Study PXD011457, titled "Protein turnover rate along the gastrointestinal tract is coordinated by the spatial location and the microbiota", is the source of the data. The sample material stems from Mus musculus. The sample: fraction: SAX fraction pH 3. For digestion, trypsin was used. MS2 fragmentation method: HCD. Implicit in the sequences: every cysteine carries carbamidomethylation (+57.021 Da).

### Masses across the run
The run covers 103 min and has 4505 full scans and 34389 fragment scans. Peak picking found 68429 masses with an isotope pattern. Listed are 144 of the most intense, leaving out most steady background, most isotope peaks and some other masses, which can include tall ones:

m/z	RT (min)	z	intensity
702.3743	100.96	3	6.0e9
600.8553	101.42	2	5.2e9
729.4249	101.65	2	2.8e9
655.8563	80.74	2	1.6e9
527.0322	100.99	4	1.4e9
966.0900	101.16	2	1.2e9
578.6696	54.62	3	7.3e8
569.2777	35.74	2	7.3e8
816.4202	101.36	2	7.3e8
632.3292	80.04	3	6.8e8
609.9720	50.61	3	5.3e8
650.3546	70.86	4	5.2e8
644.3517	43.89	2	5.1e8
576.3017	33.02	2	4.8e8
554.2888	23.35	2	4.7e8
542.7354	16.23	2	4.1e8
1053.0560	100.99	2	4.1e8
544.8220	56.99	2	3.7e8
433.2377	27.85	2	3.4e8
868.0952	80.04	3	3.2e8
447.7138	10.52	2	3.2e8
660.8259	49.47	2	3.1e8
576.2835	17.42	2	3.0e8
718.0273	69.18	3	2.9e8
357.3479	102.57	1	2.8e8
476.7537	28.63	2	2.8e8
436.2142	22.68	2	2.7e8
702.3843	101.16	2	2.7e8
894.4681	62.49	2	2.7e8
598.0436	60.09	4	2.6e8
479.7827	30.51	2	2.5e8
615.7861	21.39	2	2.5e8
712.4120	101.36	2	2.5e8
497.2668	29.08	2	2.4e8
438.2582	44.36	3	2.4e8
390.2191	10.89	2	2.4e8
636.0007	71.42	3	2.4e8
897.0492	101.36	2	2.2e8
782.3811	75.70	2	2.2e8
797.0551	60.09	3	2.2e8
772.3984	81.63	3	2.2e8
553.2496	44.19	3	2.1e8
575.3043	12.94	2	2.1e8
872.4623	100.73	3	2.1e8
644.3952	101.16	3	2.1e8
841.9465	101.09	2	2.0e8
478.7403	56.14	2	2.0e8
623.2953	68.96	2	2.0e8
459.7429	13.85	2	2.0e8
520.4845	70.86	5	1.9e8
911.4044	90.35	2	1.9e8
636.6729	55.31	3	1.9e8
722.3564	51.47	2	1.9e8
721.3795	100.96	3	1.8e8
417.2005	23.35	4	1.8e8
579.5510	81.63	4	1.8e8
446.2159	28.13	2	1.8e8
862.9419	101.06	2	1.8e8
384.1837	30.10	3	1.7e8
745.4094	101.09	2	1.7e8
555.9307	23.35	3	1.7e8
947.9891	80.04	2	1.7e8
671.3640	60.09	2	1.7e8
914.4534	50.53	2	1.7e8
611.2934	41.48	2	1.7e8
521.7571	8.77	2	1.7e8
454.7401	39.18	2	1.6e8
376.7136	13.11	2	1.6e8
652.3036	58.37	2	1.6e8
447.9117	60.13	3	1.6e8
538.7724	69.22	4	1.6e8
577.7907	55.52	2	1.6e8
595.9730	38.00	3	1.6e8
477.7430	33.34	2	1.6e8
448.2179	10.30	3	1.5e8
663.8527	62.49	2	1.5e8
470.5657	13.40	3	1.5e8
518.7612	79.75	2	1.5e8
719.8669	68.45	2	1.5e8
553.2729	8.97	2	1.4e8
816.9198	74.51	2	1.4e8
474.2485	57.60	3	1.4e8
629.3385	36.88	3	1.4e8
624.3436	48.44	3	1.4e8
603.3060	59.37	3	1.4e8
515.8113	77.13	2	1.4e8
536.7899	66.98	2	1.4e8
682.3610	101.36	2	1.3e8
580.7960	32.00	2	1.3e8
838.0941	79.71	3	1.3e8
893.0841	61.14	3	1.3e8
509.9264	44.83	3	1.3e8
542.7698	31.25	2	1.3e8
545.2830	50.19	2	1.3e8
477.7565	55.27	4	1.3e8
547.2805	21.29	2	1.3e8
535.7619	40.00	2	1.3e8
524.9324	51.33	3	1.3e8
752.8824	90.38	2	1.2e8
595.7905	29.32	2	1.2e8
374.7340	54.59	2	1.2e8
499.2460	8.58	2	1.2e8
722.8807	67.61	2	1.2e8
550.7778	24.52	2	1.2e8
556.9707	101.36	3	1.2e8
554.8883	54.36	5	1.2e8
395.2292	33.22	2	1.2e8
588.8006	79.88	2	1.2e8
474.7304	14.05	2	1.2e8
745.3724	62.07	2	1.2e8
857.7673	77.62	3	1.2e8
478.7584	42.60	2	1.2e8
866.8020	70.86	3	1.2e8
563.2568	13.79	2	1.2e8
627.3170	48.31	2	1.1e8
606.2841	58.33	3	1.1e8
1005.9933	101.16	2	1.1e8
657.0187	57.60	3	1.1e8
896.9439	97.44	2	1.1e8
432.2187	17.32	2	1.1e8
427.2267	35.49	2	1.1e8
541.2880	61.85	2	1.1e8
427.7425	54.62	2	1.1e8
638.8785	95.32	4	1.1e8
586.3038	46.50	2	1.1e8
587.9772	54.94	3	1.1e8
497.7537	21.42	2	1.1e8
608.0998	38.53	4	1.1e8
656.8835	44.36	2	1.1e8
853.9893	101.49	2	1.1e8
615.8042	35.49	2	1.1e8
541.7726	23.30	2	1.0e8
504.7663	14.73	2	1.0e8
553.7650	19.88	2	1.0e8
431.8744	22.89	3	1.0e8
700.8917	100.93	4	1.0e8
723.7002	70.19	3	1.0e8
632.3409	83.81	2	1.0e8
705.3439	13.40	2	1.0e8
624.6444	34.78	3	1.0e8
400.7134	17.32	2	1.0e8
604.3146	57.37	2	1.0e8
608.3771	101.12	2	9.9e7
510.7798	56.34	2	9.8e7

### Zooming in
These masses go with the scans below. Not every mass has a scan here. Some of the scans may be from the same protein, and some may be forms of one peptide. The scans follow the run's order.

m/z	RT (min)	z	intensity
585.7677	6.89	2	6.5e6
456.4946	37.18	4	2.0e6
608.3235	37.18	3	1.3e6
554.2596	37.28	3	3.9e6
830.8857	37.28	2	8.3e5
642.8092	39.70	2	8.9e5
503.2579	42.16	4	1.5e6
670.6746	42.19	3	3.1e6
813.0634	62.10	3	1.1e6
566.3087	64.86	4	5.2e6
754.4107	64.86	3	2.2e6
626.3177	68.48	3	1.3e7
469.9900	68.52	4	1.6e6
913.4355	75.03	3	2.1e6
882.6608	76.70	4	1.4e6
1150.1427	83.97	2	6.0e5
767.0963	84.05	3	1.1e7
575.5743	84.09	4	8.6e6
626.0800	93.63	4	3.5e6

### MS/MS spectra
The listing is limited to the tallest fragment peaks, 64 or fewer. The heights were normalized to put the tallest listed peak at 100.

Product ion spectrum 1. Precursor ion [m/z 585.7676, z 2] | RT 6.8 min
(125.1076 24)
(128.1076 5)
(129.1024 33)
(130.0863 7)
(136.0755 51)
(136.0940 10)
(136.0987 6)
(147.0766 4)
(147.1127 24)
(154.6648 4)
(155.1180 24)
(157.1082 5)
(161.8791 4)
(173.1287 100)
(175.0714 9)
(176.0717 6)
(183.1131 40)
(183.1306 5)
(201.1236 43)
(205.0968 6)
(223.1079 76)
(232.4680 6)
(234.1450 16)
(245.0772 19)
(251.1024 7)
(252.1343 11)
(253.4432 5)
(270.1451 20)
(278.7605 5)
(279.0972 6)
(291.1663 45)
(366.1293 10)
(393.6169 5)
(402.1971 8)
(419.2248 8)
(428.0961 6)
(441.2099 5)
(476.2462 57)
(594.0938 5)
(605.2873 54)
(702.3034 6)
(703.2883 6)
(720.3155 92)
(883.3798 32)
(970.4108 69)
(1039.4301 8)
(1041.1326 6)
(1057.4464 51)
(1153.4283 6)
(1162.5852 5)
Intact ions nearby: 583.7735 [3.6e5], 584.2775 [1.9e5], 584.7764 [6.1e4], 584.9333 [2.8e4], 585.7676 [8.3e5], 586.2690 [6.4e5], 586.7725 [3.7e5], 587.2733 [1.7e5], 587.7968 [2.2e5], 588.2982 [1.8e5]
Assignment: LSSYDEGQGSK
Certainty: 99%
Fragment assignments:
(125.1076 24) = none
(128.1076 5) = none
(129.1024 33) = y1-18
(130.0863 7) = y1-17
(136.0755 51) = imm. Y
(136.0940 10) = none
(136.0987 6) = none
(147.0766 4) = int(SS-28)
(147.1127 24) = y1
(154.6648 4) = none
(155.1180 24) = none
(157.1082 5) = none
(161.8791 4) = none
(173.1287 100) = a2
(175.0714 9) = int(SS)
(176.0717 6) = none
(183.1131 40) = b2-18
(183.1306 5) = none
(201.1236 43) = b2
(205.0968 6) = none
(223.1079 76) = int(SY-28)
(232.4680 6) = none
(234.1450 16) = y2
(245.0772 19) = int(DE)
(251.1024 7) = int(SY)
(252.1343 11) = none
(253.4432 5) = none
(270.1451 20) = b3-18
(278.7605 5) = none
(279.0972 6) = int(YD)
(291.1663 45) = y3
(366.1293 10) = int(SYD)
(393.6169 5) = none
(402.1971 8) = y4-17
(419.2248 8) = y4
(428.0961 6) = none
(441.2099 5) = none
(476.2462 57) = y5
(594.0938 5) = none
(605.2873 54) = y6
(702.3034 6) = y7-18
(703.2883 6) = y7-17
(720.3155 92) = y7
(883.3798 32) = y8
(970.4108 69) = y9
(1039.4301 8) = y10-18
(1041.1326 6) = none
(1057.4464 51) = y10
(1153.4283 6) = none
(1162.5852 5) = none

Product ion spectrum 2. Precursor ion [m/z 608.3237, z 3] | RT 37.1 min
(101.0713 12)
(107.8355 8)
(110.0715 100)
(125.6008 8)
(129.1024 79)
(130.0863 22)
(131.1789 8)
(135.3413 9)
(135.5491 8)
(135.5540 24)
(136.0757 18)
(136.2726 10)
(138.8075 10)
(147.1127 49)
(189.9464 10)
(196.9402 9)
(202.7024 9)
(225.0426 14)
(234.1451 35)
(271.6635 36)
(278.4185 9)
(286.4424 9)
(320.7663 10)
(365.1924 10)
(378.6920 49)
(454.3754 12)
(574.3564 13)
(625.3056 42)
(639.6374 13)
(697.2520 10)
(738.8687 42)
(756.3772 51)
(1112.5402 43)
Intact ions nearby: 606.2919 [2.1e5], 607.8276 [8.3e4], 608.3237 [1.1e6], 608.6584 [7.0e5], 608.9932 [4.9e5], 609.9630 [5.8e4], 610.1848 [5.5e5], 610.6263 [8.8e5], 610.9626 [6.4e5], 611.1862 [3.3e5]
Assignment: HRYIADQLDHLNISK
Certainty: 90%
Fragment assignments:
(101.0713 12) = imm. Q
(107.8355 8) = none
(110.0715 100) = imm. H
(125.6008 8) = none
(129.1024 79) = y1-18
(130.0863 22) = y1-17
(131.1789 8) = none
(135.3413 9) = none
(135.5491 8) = none
(135.5540 24) = none
(136.0757 18) = imm. Y
(136.2726 10) = none
(138.8075 10) = none
(147.1127 49) = y1
(189.9464 10) = none
(196.9402 9) = none
(202.7024 9) = none
(225.0426 14) = none
(234.1451 35) = y2
(271.6635 36) = none
(278.4185 9) = none
(286.4424 9) = none
(320.7663 10) = none
(365.1924 10) = int(HLN)
(378.6920 49) = b6(2+)
(454.3754 12) = none
(574.3564 13) = y5
(625.3056 42) = b10(2+)
(639.6374 13) = none
(697.2520 10) = none
(738.8687 42) = b12(2+)
(756.3772 51) = b6
(1112.5402 43) = b9

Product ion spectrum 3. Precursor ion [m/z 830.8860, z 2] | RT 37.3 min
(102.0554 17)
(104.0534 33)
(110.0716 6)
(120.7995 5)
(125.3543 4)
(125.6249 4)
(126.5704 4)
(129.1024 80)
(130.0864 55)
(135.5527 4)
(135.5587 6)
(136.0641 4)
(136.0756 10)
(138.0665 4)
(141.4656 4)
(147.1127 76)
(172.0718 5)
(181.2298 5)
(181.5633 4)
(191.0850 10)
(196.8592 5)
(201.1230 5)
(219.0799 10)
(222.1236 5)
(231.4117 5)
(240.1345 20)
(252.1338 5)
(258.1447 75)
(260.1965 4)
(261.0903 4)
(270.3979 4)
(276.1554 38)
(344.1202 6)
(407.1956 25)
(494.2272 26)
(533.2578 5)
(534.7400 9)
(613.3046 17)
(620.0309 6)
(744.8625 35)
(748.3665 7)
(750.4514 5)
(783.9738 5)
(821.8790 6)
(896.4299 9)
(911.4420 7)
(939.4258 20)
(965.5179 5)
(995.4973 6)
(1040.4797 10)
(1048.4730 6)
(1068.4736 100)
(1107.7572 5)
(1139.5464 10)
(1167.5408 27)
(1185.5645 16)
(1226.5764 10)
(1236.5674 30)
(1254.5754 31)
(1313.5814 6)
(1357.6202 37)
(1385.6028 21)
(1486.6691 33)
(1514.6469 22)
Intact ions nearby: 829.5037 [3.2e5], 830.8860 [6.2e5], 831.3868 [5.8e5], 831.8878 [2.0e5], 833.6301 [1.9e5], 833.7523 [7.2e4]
Assignment: GDGNIRYYEVSMEK
Certainty: 99%
Fragment assignments:
(102.0554 17) = imm. E
(104.0534 33) = imm. M
(110.0716 6) = none
(120.7995 5) = none
(125.3543 4) = none
(125.6249 4) = none
(126.5704 4) = none
(129.1024 80) = y1-18
(130.0864 55) = y1-17
(135.5527 4) = none
(135.5587 6) = none
(136.0641 4) = none
(136.0756 10) = imm. Y
(138.0665 4) = none
(141.4656 4) = none
(147.1127 76) = y1
(172.0718 5) = int(GN)
(181.2298 5) = none
(181.5633 4) = none
(191.0850 10) = int(SM-28)
(196.8592 5) = none
(201.1230 5) = none
(219.0799 10) = int(SM)
(222.1236 5) = none
(231.4117 5) = none
(240.1345 20) = none
(252.1338 5) = none
(258.1447 75) = y2-18
(260.1965 4) = none
(261.0903 4) = int(ME)
(270.3979 4) = none
(276.1554 38) = y2
(344.1202 6) = b4
(407.1956 25) = y3
(494.2272 26) = y4
(533.2578 5) = none
(534.7400 9) = b9(2+)
(613.3046 17) = b6
(620.0309 6) = none
(744.8625 35) = y12(2+)
(748.3665 7) = none
(750.4514 5) = none
(783.9738 5) = none
(821.8790 6) = prec-18(2+)
(896.4299 9) = none
(911.4420 7) = a8
(939.4258 20) = b8
(965.5179 5) = none
(995.4973 6) = none
(1040.4797 10) = a9
(1048.4730 6) = y8
(1068.4736 100) = b9
(1107.7572 5) = none
(1139.5464 10) = a10
(1167.5408 27) = b10
(1185.5645 16) = none
(1226.5764 10) = a11
(1236.5674 30) = b11-18
(1254.5754 31) = b11
(1313.5814 6) = none
(1357.6202 37) = a12
(1385.6028 21) = b12
(1486.6691 33) = a13
(1514.6469 22) = b13

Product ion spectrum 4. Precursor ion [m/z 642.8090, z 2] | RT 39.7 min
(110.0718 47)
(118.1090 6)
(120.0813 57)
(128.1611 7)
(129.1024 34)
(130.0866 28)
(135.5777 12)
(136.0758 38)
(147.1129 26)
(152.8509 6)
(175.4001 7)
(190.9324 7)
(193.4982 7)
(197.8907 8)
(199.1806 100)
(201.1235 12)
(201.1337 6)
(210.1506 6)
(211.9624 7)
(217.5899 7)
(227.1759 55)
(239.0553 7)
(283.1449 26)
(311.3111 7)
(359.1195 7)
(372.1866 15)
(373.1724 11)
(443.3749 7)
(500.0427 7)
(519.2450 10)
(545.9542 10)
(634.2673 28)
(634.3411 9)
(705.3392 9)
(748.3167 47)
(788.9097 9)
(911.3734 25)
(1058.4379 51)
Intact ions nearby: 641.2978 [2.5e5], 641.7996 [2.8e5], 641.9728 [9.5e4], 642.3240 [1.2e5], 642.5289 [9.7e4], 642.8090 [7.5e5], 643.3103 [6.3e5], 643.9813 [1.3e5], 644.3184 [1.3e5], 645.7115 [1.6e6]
Assignment: ILFYNDEQDK
Certainty: 99%
Fragment assignments:
(110.0718 47) = none
(118.1090 6) = none
(120.0813 57) = imm. F
(128.1611 7) = none
(129.1024 34) = y1-18
(130.0866 28) = y1-17
(135.5777 12) = none
(136.0758 38) = imm. Y
(147.1129 26) = y1
(152.8509 6) = none
(175.4001 7) = none
(190.9324 7) = none
(193.4982 7) = none
(197.8907 8) = none
(199.1806 100) = a2
(201.1235 12) = none
(201.1337 6) = none
(210.1506 6) = none
(211.9624 7) = none
(217.5899 7) = none
(227.1759 55) = b2
(239.0553 7) = none
(283.1449 26) = none
(311.3111 7) = none
(359.1195 7) = int(NDE)
(372.1866 15) = y3-18
(373.1724 11) = y3-17
(443.3749 7) = none
(500.0427 7) = none
(519.2450 10) = y4
(545.9542 10) = none
(634.2673 28) = y5
(634.3411 9) = none
(705.3392 9) = none
(748.3167 47) = y6
(788.9097 9) = none
(911.3734 25) = y7
(1058.4379 51) = y8

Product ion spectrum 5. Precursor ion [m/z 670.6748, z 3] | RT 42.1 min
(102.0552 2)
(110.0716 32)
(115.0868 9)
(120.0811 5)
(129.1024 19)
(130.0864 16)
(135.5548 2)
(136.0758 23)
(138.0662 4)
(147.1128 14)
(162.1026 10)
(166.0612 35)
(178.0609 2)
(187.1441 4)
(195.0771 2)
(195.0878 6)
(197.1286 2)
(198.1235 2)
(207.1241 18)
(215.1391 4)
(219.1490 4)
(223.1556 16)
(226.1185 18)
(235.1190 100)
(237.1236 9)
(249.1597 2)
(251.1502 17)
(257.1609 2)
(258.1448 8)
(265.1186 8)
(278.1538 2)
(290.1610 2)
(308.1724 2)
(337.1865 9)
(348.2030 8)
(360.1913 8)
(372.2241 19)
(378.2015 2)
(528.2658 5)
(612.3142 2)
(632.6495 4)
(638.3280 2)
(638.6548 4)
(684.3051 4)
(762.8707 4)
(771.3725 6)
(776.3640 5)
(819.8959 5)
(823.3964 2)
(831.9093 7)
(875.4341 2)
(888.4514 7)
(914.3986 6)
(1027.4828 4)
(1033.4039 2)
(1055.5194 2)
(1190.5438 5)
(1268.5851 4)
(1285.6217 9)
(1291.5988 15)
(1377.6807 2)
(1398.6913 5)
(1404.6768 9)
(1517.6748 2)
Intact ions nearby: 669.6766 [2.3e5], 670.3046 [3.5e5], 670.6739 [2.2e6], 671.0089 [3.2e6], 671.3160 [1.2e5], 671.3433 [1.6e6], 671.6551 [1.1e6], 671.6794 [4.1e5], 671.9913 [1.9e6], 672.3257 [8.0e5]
Assignment: PHLTYLTEYRSYNPQK
Certainty: 99%
Fragment assignments:
(102.0552 2) = imm. E
(110.0716 32) = imm. H
(115.0868 9) = none
(120.0811 5) = none
(129.1024 19) = y1-18
(130.0864 16) = y1-17
(135.5548 2) = none
(136.0758 23) = imm. Y
(138.0662 4) = none
(147.1128 14) = y1
(162.1026 10) = none
(166.0612 35) = none
(178.0609 2) = none
(187.1441 4) = int(LT-28)
(195.0771 2) = none
(195.0878 6) = none
(197.1286 2) = int(LT-18)
(198.1235 2) = int(PQ-28)
(207.1241 18) = a2
(215.1391 4) = int(LT)
(219.1490 4) = none
(223.1556 16) = int(HL-28)
(226.1185 18) = int(PQ)
(235.1190 100) = b2
(237.1236 9) = int(TY-28)
(249.1597 2) = none
(251.1502 17) = int(HL)
(257.1609 2) = y2-18
(258.1448 8) = y2-17
(265.1186 8) = int(TY)
(278.1538 2) = none
(290.1610 2) = none
(308.1724 2) = none
(337.1865 9) = none
(348.2030 8) = b3
(360.1913 8) = int(LTY-18)
(372.2241 19) = y3
(378.2015 2) = int(LTY)
(528.2658 5) = y8(2+)
(612.3142 2) = b5
(632.6495 4) = none
(638.3280 2) = none
(638.6548 4) = none
(684.3051 4) = none
(762.8707 4) = b12(2+)
(771.3725 6) = none
(776.3640 5) = none
(819.8959 5) = b13(2+)
(823.3964 2) = y13-17(2+)
(831.9093 7) = y13(2+)
(875.4341 2) = y7-17
(888.4514 7) = y14(2+)
(914.3986 6) = none
(1027.4828 4) = none
(1033.4039 2) = none
(1055.5194 2) = y8
(1190.5438 5) = none
(1268.5851 4) = y10-17
(1285.6217 9) = y10
(1291.5988 15) = none
(1377.6807 2) = none
(1398.6913 5) = y11
(1404.6768 9) = none
(1517.6748 2) = none

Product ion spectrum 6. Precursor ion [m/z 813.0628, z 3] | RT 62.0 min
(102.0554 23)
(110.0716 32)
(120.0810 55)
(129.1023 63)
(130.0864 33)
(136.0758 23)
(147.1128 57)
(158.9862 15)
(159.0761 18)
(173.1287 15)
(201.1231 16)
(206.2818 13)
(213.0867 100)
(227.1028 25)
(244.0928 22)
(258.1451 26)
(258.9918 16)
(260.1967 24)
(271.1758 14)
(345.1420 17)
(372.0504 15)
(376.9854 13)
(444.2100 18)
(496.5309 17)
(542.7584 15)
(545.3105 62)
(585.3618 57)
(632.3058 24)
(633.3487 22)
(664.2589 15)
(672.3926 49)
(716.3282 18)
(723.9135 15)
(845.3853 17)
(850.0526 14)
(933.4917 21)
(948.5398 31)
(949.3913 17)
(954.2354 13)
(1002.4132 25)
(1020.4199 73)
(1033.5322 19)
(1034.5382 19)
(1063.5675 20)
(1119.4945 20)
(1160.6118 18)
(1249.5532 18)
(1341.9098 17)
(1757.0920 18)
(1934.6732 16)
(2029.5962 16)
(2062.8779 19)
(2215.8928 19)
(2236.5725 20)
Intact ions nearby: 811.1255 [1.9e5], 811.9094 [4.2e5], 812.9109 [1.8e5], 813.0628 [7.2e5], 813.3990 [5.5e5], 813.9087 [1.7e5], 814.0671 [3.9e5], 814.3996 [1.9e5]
Assignment: EGMVRCDTAVGTPDYISPEVLK
Certainty: 90%
Fragment assignments:
(102.0554 23) = a1
(110.0716 32) = none
(120.0810 55) = none
(129.1023 63) = y1-18
(130.0864 33) = y1-17
(136.0758 23) = imm. Y
(147.1128 57) = y1
(158.9862 15) = none
(159.0761 18) = a2
(173.1287 15) = none
(201.1231 16) = none
(206.2818 13) = none
(213.0867 100) = none
(227.1028 25) = none
(244.0928 22) = none
(258.1451 26) = int(VGT)
(258.9918 16) = none
(260.1967 24) = y2
(271.1758 14) = none
(345.1420 17) = none
(372.0504 15) = none
(376.9854 13) = none
(444.2100 18) = none
(496.5309 17) = none
(542.7584 15) = none
(545.3105 62) = none
(585.3618 57) = y5
(632.3058 24) = none
(633.3487 22) = none
(664.2589 15) = none
(672.3926 49) = y6
(716.3282 18) = none
(723.9135 15) = none
(845.3853 17) = none
(850.0526 14) = none
(933.4917 21) = none
(948.5398 31) = y8
(949.3913 17) = b8
(954.2354 13) = none
(1002.4132 25) = b9-18
(1020.4199 73) = b9
(1033.5322 19) = none
(1034.5382 19) = none
(1063.5675 20) = y9
(1119.4945 20) = b10
(1160.6118 18) = y10
(1249.5532 18) = none
(1341.9098 17) = none
(1757.0920 18) = none
(1934.6732 16) = none
(2029.5962 16) = none
(2062.8779 19) = none
(2215.8928 19) = none
(2236.5725 20) = none

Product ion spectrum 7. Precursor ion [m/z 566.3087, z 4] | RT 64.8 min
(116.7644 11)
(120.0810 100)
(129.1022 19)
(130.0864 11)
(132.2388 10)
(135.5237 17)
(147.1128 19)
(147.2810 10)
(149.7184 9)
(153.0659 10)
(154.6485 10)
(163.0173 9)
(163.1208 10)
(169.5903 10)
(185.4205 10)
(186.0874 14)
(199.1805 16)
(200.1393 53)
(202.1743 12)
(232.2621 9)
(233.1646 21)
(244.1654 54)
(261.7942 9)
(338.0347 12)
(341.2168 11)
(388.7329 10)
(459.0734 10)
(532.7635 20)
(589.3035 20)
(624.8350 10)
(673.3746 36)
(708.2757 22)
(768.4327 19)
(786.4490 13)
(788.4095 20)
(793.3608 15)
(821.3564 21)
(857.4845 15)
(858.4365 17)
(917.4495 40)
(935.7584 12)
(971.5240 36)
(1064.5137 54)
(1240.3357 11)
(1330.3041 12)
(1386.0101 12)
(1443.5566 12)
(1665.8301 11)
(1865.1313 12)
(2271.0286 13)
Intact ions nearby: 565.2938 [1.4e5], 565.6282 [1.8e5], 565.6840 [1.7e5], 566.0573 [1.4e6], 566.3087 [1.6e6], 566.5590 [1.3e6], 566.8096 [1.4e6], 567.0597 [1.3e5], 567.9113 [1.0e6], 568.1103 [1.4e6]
Assignment: LGIRASSTANLIFEDCRIPK at M+1
Certainty: 99%
Fragment assignments:
(116.7644 11) = none
(120.0810 100) = imm. F
(129.1022 19) = y1-18
(130.0864 11) = y1-17
(132.2388 10) = none
(135.5237 17) = none
(147.1128 19) = y1
(147.2810 10) = none
(149.7184 9) = none
(153.0659 10) = none
(154.6485 10) = none
(163.0173 9) = none
(163.1208 10) = none
(169.5903 10) = none
(185.4205 10) = none
(186.0874 14) = int(AN)
(199.1805 16) = none
(200.1393 53) = none
(202.1743 12) = none
(232.2621 9) = none
(233.1646 21) = none
(244.1654 54) = y2
(261.7942 9) = none
(338.0347 12) = none
(341.2168 11) = int(NLI)
(388.7329 10) = none
(459.0734 10) = none
(532.7635 20) = y8(2+)
(589.3035 20) = y9(2+)
(624.8350 10) = none
(673.3746 36) = y5
(708.2757 22) = none
(768.4327 19) = b8-18
(786.4490 13) = b8
(788.4095 20) = y6
(793.3608 15) = none
(821.3564 21) = none
(857.4845 15) = b9
(858.4365 17) = none
(917.4495 40) = y7
(935.7584 12) = none
(971.5240 36) = b10
(1064.5137 54) = y8
(1240.3357 11) = none
(1330.3041 12) = none
(1386.0101 12) = none
(1443.5566 12) = none
(1665.8301 11) = none
(1865.1313 12) = none
(2271.0286 13) = none

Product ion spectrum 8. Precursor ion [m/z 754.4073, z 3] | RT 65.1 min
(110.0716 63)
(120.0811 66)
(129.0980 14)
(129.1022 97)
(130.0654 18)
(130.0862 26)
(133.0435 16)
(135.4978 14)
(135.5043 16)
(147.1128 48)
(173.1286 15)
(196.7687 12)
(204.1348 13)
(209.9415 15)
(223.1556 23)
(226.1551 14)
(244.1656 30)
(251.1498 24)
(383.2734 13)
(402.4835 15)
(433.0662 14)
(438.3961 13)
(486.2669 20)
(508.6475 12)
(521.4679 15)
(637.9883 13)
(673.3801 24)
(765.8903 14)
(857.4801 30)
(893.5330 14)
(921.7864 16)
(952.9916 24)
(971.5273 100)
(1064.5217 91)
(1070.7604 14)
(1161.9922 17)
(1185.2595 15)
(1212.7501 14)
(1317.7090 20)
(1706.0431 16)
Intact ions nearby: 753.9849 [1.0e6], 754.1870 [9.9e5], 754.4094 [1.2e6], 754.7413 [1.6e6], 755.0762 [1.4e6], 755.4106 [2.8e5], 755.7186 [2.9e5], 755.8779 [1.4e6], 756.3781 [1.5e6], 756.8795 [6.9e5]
Assignment: LGIRASSTANLIFEDCRIPK
Certainty: 90%
Fragment assignments:
(110.0716 63) = none
(120.0811 66) = imm. F
(129.0980 14) = none
(129.1022 97) = y1-18
(130.0654 18) = none
(130.0862 26) = y1-17
(133.0435 16) = imm. C(cam)
(135.4978 14) = none
(135.5043 16) = none
(147.1128 48) = y1
(173.1286 15) = none
(196.7687 12) = none
(204.1348 13) = none
(209.9415 15) = none
(223.1556 23) = none
(226.1551 14) = y2-18
(244.1656 30) = y2
(251.1498 24) = none
(383.2734 13) = none
(402.4835 15) = none
(433.0662 14) = none
(438.3961 13) = none
(486.2669 20) = b10(2+)
(508.6475 12) = none
(521.4679 15) = none
(637.9883 13) = none
(673.3801 24) = y5
(765.8903 14) = none
(857.4801 30) = b9
(893.5330 14) = none
(921.7864 16) = none
(952.9916 24) = b17(2+)
(971.5273 100) = b10
(1064.5217 91) = y8
(1070.7604 14) = none
(1161.9922 17) = none
(1185.2595 15) = none
(1212.7501 14) = none
(1317.7090 20) = none
(1706.0431 16) = none

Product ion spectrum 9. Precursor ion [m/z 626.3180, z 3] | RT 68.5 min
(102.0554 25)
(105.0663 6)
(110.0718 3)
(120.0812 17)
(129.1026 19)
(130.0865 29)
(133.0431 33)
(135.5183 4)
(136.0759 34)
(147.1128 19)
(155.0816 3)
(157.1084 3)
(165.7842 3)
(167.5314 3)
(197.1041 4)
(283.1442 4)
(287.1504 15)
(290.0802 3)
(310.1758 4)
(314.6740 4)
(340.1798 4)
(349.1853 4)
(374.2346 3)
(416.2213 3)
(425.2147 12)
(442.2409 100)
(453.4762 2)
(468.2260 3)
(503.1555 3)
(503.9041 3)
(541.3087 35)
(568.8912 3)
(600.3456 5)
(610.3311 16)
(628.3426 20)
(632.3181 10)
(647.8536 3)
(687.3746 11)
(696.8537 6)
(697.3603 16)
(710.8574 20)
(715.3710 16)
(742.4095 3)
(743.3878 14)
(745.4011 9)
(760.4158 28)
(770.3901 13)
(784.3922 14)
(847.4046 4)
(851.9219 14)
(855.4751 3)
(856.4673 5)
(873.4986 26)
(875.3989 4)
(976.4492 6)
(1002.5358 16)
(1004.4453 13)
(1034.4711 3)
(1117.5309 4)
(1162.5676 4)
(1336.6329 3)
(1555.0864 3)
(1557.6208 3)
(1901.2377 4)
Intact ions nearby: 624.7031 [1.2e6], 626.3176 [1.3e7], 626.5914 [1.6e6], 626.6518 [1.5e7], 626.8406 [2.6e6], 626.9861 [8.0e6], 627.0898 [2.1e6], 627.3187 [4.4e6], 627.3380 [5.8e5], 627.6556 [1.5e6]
Assignment: RGLDVSSCEIFRFYK
Certainty: 99%
Fragment assignments:
(102.0554 25) = imm. E
(105.0663 6) = none
(110.0718 3) = none
(120.0812 17) = imm. F
(129.1026 19) = y1-18
(130.0865 29) = y1-17
(133.0431 33) = imm. C(cam)
(135.5183 4) = none
(136.0759 34) = imm. Y
(147.1128 19) = y1
(155.0816 3) = none
(157.1084 3) = none
(165.7842 3) = none
(167.5314 3) = none
(197.1041 4) = b2-17
(283.1442 4) = none
(287.1504 15) = none
(290.0802 3) = int(CE)
(310.1758 4) = y2
(314.6740 4) = b6(2+)
(340.1798 4) = none
(349.1853 4) = b7-18(2+)
(374.2346 3) = none
(416.2213 3) = none
(425.2147 12) = b4-17
(442.2409 100) = b4
(453.4762 2) = none
(468.2260 3) = none
(503.1555 3) = none
(503.9041 3) = none
(541.3087 35) = b5
(568.8912 3) = none
(600.3456 5) = a6
(610.3311 16) = b6-18
(628.3426 20) = b6
(632.3181 10) = none
(647.8536 3) = none
(687.3746 11) = a7
(696.8537 6) = none
(697.3603 16) = b7-18
(710.8574 20) = b12(2+)
(715.3710 16) = b7
(742.4095 3) = none
(743.3878 14) = y5-17
(745.4011 9) = none
(760.4158 28) = y5
(770.3901 13) = none
(784.3922 14) = b13(2+)
(847.4046 4) = a8
(851.9219 14) = y14-18(2+)
(855.4751 3) = none
(856.4673 5) = y6-17
(873.4986 26) = y6
(875.3989 4) = b8
(976.4492 6) = a9
(1002.5358 16) = y7
(1004.4453 13) = b9
(1034.4711 3) = none
(1117.5309 4) = b10
(1162.5676 4) = y8
(1336.6329 3) = y10
(1555.0864 3) = none
(1557.6208 3) = none
(1901.2377 4) = none

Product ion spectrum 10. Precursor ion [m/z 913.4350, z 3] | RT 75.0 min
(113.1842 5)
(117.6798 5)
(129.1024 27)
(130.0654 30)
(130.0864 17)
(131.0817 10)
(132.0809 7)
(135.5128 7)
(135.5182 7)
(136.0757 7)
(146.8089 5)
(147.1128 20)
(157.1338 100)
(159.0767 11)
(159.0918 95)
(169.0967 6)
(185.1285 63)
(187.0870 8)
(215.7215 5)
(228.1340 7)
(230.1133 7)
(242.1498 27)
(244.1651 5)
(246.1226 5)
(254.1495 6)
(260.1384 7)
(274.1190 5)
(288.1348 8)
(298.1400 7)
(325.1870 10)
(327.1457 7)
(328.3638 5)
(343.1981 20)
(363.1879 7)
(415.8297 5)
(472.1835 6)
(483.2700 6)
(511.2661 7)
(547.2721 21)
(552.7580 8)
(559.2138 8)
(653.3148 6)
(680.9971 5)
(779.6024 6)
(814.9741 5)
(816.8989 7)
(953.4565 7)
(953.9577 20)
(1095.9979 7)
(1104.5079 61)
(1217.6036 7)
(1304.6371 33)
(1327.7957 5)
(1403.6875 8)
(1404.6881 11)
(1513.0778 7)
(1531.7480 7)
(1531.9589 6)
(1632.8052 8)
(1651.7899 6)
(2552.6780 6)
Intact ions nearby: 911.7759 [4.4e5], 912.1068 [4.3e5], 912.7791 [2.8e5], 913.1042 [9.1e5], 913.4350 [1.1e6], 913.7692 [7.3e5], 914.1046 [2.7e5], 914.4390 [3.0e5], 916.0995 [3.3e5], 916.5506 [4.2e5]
Assignment: ALGTWSTDSWTQVSLPCRGSPSSEK at M+1
Certainty: 99%
Fragment assignments:
(113.1842 5) = none
(117.6798 5) = none
(129.1024 27) = y1-18
(130.0654 30) = none
(130.0864 17) = y1-17
(131.0817 10) = int(GT-28)
(132.0809 7) = none
(135.5128 7) = none
(135.5182 7) = none
(136.0757 7) = none
(146.8089 5) = none
(147.1128 20) = y1
(157.1338 100) = a2
(159.0767 11) = int(GT)
(159.0918 95) = imm. W
(169.0967 6) = none
(185.1285 63) = b2
(187.0870 8) = none
(215.7215 5) = none
(228.1340 7) = int(QV)
(230.1133 7) = int(TQ)
(242.1498 27) = b3
(244.1651 5) = none
(246.1226 5) = int(WS-28)
(254.1495 6) = none
(260.1384 7) = int(TW-28)
(274.1190 5) = int(WS)
(288.1348 8) = int(TW)
(298.1400 7) = none
(325.1870 10) = b4-18
(327.1457 7) = none
(328.3638 5) = none
(343.1981 20) = b4
(363.1879 7) = y3
(415.8297 5) = none
(472.1835 6) = none
(483.2700 6) = none
(511.2661 7) = b5-18
(547.2721 21) = y5
(552.7580 8) = y10(2+)
(559.2138 8) = none
(653.3148 6) = none
(680.9971 5) = none
(779.6024 6) = none
(814.9741 5) = none
(816.8989 7) = y15(2+)
(953.4565 7) = y17(2+)
(953.9577 20) = y17(2+) iso1
(1095.9979 7) = none
(1104.5079 61) = y10
(1217.6036 7) = y11
(1304.6371 33) = y12
(1327.7957 5) = none
(1403.6875 8) = y13
(1404.6881 11) = y13 iso1
(1513.0778 7) = none
(1531.7480 7) = y14
(1531.9589 6) = none
(1632.8052 8) = y15
(1651.7899 6) = none
(2552.6780 6) = none

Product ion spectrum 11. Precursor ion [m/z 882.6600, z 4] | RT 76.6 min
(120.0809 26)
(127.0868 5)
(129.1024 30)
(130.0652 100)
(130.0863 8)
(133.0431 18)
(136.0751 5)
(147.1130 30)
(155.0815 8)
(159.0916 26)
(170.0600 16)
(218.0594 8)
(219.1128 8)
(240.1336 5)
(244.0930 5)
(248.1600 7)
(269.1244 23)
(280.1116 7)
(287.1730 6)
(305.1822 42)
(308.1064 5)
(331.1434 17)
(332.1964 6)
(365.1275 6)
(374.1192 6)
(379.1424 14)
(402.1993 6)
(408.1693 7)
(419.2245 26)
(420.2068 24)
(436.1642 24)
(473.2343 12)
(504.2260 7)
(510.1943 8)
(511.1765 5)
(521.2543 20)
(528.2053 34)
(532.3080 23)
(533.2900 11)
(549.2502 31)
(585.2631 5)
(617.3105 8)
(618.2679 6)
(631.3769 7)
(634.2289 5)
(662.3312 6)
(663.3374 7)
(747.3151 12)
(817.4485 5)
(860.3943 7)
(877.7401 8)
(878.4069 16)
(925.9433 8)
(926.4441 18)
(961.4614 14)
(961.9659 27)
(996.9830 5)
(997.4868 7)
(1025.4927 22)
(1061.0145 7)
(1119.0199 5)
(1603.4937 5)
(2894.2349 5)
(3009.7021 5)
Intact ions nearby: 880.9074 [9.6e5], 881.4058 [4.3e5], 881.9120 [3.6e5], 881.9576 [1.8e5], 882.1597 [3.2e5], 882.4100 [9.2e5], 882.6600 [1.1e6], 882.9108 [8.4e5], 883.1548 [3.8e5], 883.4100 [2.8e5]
Assignment: IGCFALSEPGN(+0.98)GSDAGAASTTAREEGDSWVLNGTK at M+1
Certainty: 50%
Other contenders: IGCFALSEPGNGSDAGAASTTAREEGDSWVLNGTK at M+2, probability 40%
Fragment assignments under the best match:
(120.0809 26) = imm. F
(127.0868 5) = int(PG-28)
(129.1024 30) = y1-18
(130.0652 100) = none
(130.0863 8) = y1-17
(133.0431 18) = imm. C(cam)
(136.0751 5) = none
(147.1130 30) = y1
(155.0815 8) = int(PG)
(159.0916 26) = imm. W
(170.0600 16) = none
(218.0594 8) = int(GC)
(219.1128 8) = int(FA)
(240.1336 5) = none
(244.0930 5) = int(DAG)
(248.1600 7) = y2
(269.1244 23) = none
(280.1116 7) = int(CF-28)
(287.1730 6) = y3-18
(305.1822 42) = y3
(308.1064 5) = int(CF)
(331.1434 17) = b3
(332.1964 6) = int(FAL)
(365.1275 6) = int(GCF)
(374.1192 6) = none
(379.1424 14) = int(CFA)
(402.1993 6) = y4-17
(408.1693 7) = none
(419.2245 26) = y4
(420.2068 24) = none
(436.1642 24) = int(GCFA)
(473.2343 12) = none
(504.2260 7) = none
(510.1943 8) = none
(511.1765 5) = none
(521.2543 20) = y14(3+)
(528.2053 34) = none
(532.3080 23) = y5
(533.2900 11) = none
(549.2502 31) = b5
(585.2631 5) = none
(617.3105 8) = none
(618.2679 6) = none
(631.3769 7) = y6
(634.2289 5) = none
(662.3312 6) = b6
(663.3374 7) = b6 iso1
(747.3151 12) = none
(817.4485 5) = y7
(860.3943 7) = b8-18
(877.7401 8) = none
(878.4069 16) = b8
(925.9433 8) = y17(2+)
(926.4441 18) = y17(2+) iso1
(961.4614 14) = y18(2+)
(961.9659 27) = y18(2+) iso1
(996.9830 5) = y19(2+)
(997.4868 7) = y19(2+) iso1
(1025.4927 22) = y20(2+)
(1061.0145 7) = y21(2+)
(1119.0199 5) = none
(1603.4937 5) = none
(2894.2349 5) = none
(3009.7021 5) = none

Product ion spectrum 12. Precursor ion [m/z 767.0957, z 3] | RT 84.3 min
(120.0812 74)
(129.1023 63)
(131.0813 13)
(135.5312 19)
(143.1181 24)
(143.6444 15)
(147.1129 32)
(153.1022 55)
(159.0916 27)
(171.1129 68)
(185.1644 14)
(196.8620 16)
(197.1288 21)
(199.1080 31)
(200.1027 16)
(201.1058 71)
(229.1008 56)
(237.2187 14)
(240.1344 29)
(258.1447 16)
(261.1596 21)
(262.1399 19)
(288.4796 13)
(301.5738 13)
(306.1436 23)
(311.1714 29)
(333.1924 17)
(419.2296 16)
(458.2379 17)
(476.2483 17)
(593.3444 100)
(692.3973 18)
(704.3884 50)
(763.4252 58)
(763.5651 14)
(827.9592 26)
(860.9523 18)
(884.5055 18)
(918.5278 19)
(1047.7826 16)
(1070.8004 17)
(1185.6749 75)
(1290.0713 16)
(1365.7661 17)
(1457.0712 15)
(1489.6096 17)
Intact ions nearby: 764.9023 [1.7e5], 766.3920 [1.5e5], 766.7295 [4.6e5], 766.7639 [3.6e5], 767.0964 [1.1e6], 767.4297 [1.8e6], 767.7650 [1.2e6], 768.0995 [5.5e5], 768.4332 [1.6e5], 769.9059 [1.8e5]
Assignment: GISAFLVPMPTPGLTLGKKEDK
Certainty: 90%
Fragment assignments:
(120.0812 74) = imm. F
(129.1023 63) = y1-18
(131.0813 13) = none
(135.5312 19) = none
(143.1181 24) = a2
(143.6444 15) = none
(147.1129 32) = y1
(153.1022 55) = b2-18
(159.0916 27) = none
(171.1129 68) = b2
(185.1644 14) = none
(196.8620 16) = none
(197.1288 21) = int(VP)
(199.1080 31) = int(PT)
(200.1027 16) = none
(201.1058 71) = int(PM-28)
(229.1008 56) = int(PM)
(237.2187 14) = none
(240.1344 29) = b3-18
(258.1447 16) = b3
(261.1596 21) = int(FL)
(262.1399 19) = y2
(288.4796 13) = none
(301.5738 13) = none
(306.1436 23) = int(SAF)
(311.1714 29) = b4-18
(333.1924 17) = none
(419.2296 16) = int(ISAF)
(458.2379 17) = b5-18
(476.2483 17) = b5
(593.3444 100) = y11(2+)
(692.3973 18) = y13(2+)
(704.3884 50) = y6
(763.4252 58) = none
(763.5651 14) = none
(827.9592 26) = none
(860.9523 18) = none
(884.5055 18) = none
(918.5278 19) = y8
(1047.7826 16) = none
(1070.8004 17) = none
(1185.6749 75) = y11
(1290.0713 16) = none
(1365.7661 17) = y13-18
(1457.0712 15) = none
(1489.6096 17) = none

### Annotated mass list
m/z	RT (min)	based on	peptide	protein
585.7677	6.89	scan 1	LSSYDEGQGSK	Higd1a
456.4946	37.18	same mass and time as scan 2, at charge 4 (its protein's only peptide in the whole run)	HRYIADQLDHLNISK	Mrpl57 (rests on one peptide)
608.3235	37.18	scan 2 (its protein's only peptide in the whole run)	HRYIADQLDHLNISK	Mrpl57 (rests on one peptide)
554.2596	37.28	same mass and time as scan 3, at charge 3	GDGNIRYYEVSMEK	Coro2a
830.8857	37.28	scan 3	GDGNIRYYEVSMEK	Coro2a
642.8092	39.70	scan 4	ILFYNDEQDK	Rock1
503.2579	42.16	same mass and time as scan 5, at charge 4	PHLTYLTEYRSYNPQK	Coro2a
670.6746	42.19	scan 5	PHLTYLTEYRSYNPQK	Coro2a
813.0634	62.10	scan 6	EGMVRCDTAVGTPDYISPEVLK	Rock1
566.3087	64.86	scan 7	LGIRASSTANLIFEDCRIPK at M+1	Acads
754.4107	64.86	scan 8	LGIRASSTANLIFEDCRIPK	Acads
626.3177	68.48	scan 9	RGLDVSSCEIFRFYK	Coro2a
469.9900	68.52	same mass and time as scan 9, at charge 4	RGLDVSSCEIFRFYK	Coro2a
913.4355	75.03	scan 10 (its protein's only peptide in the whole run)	ALGTWSTDSWTQVSLPCRGSPSSEK at M+1	Bcl2l14 (rests on one peptide)
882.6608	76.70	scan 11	IGCFALSEPGN(+0.98)GSDAGAASTTAREEGDSWVLNGTK at M+1 (uncertain)	Acads
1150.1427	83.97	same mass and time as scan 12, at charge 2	GISAFLVPMPTPGLTLGKKEDK	Acads
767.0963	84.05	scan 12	GISAFLVPMPTPGLTLGKKEDK	Acads
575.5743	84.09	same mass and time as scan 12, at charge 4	GISAFLVPMPTPGLTLGKKEDK	Acads
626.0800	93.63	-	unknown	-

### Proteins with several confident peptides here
- Scans 3, 5 and 9: 3 peptides of Coronin-2A (Coro2a, Q8C0P5). These scans cover residues 291-320 and 328-342 of its 524 residues.
- Scans 4 and 6: 2 peptides of Rho-associated protein kinase 1 (Rock1, P70335). These scans cover residues 226-247 and 1150-1159 of its 1354 residues.
- Scans 7, 8, 11 and 12: 3 peptides of Short-chain specific acyl-CoA dehydrogenase, mitochondrial (Acads, Q07417). These scans cover residues 149-183 and 209-250 of its 412 residues.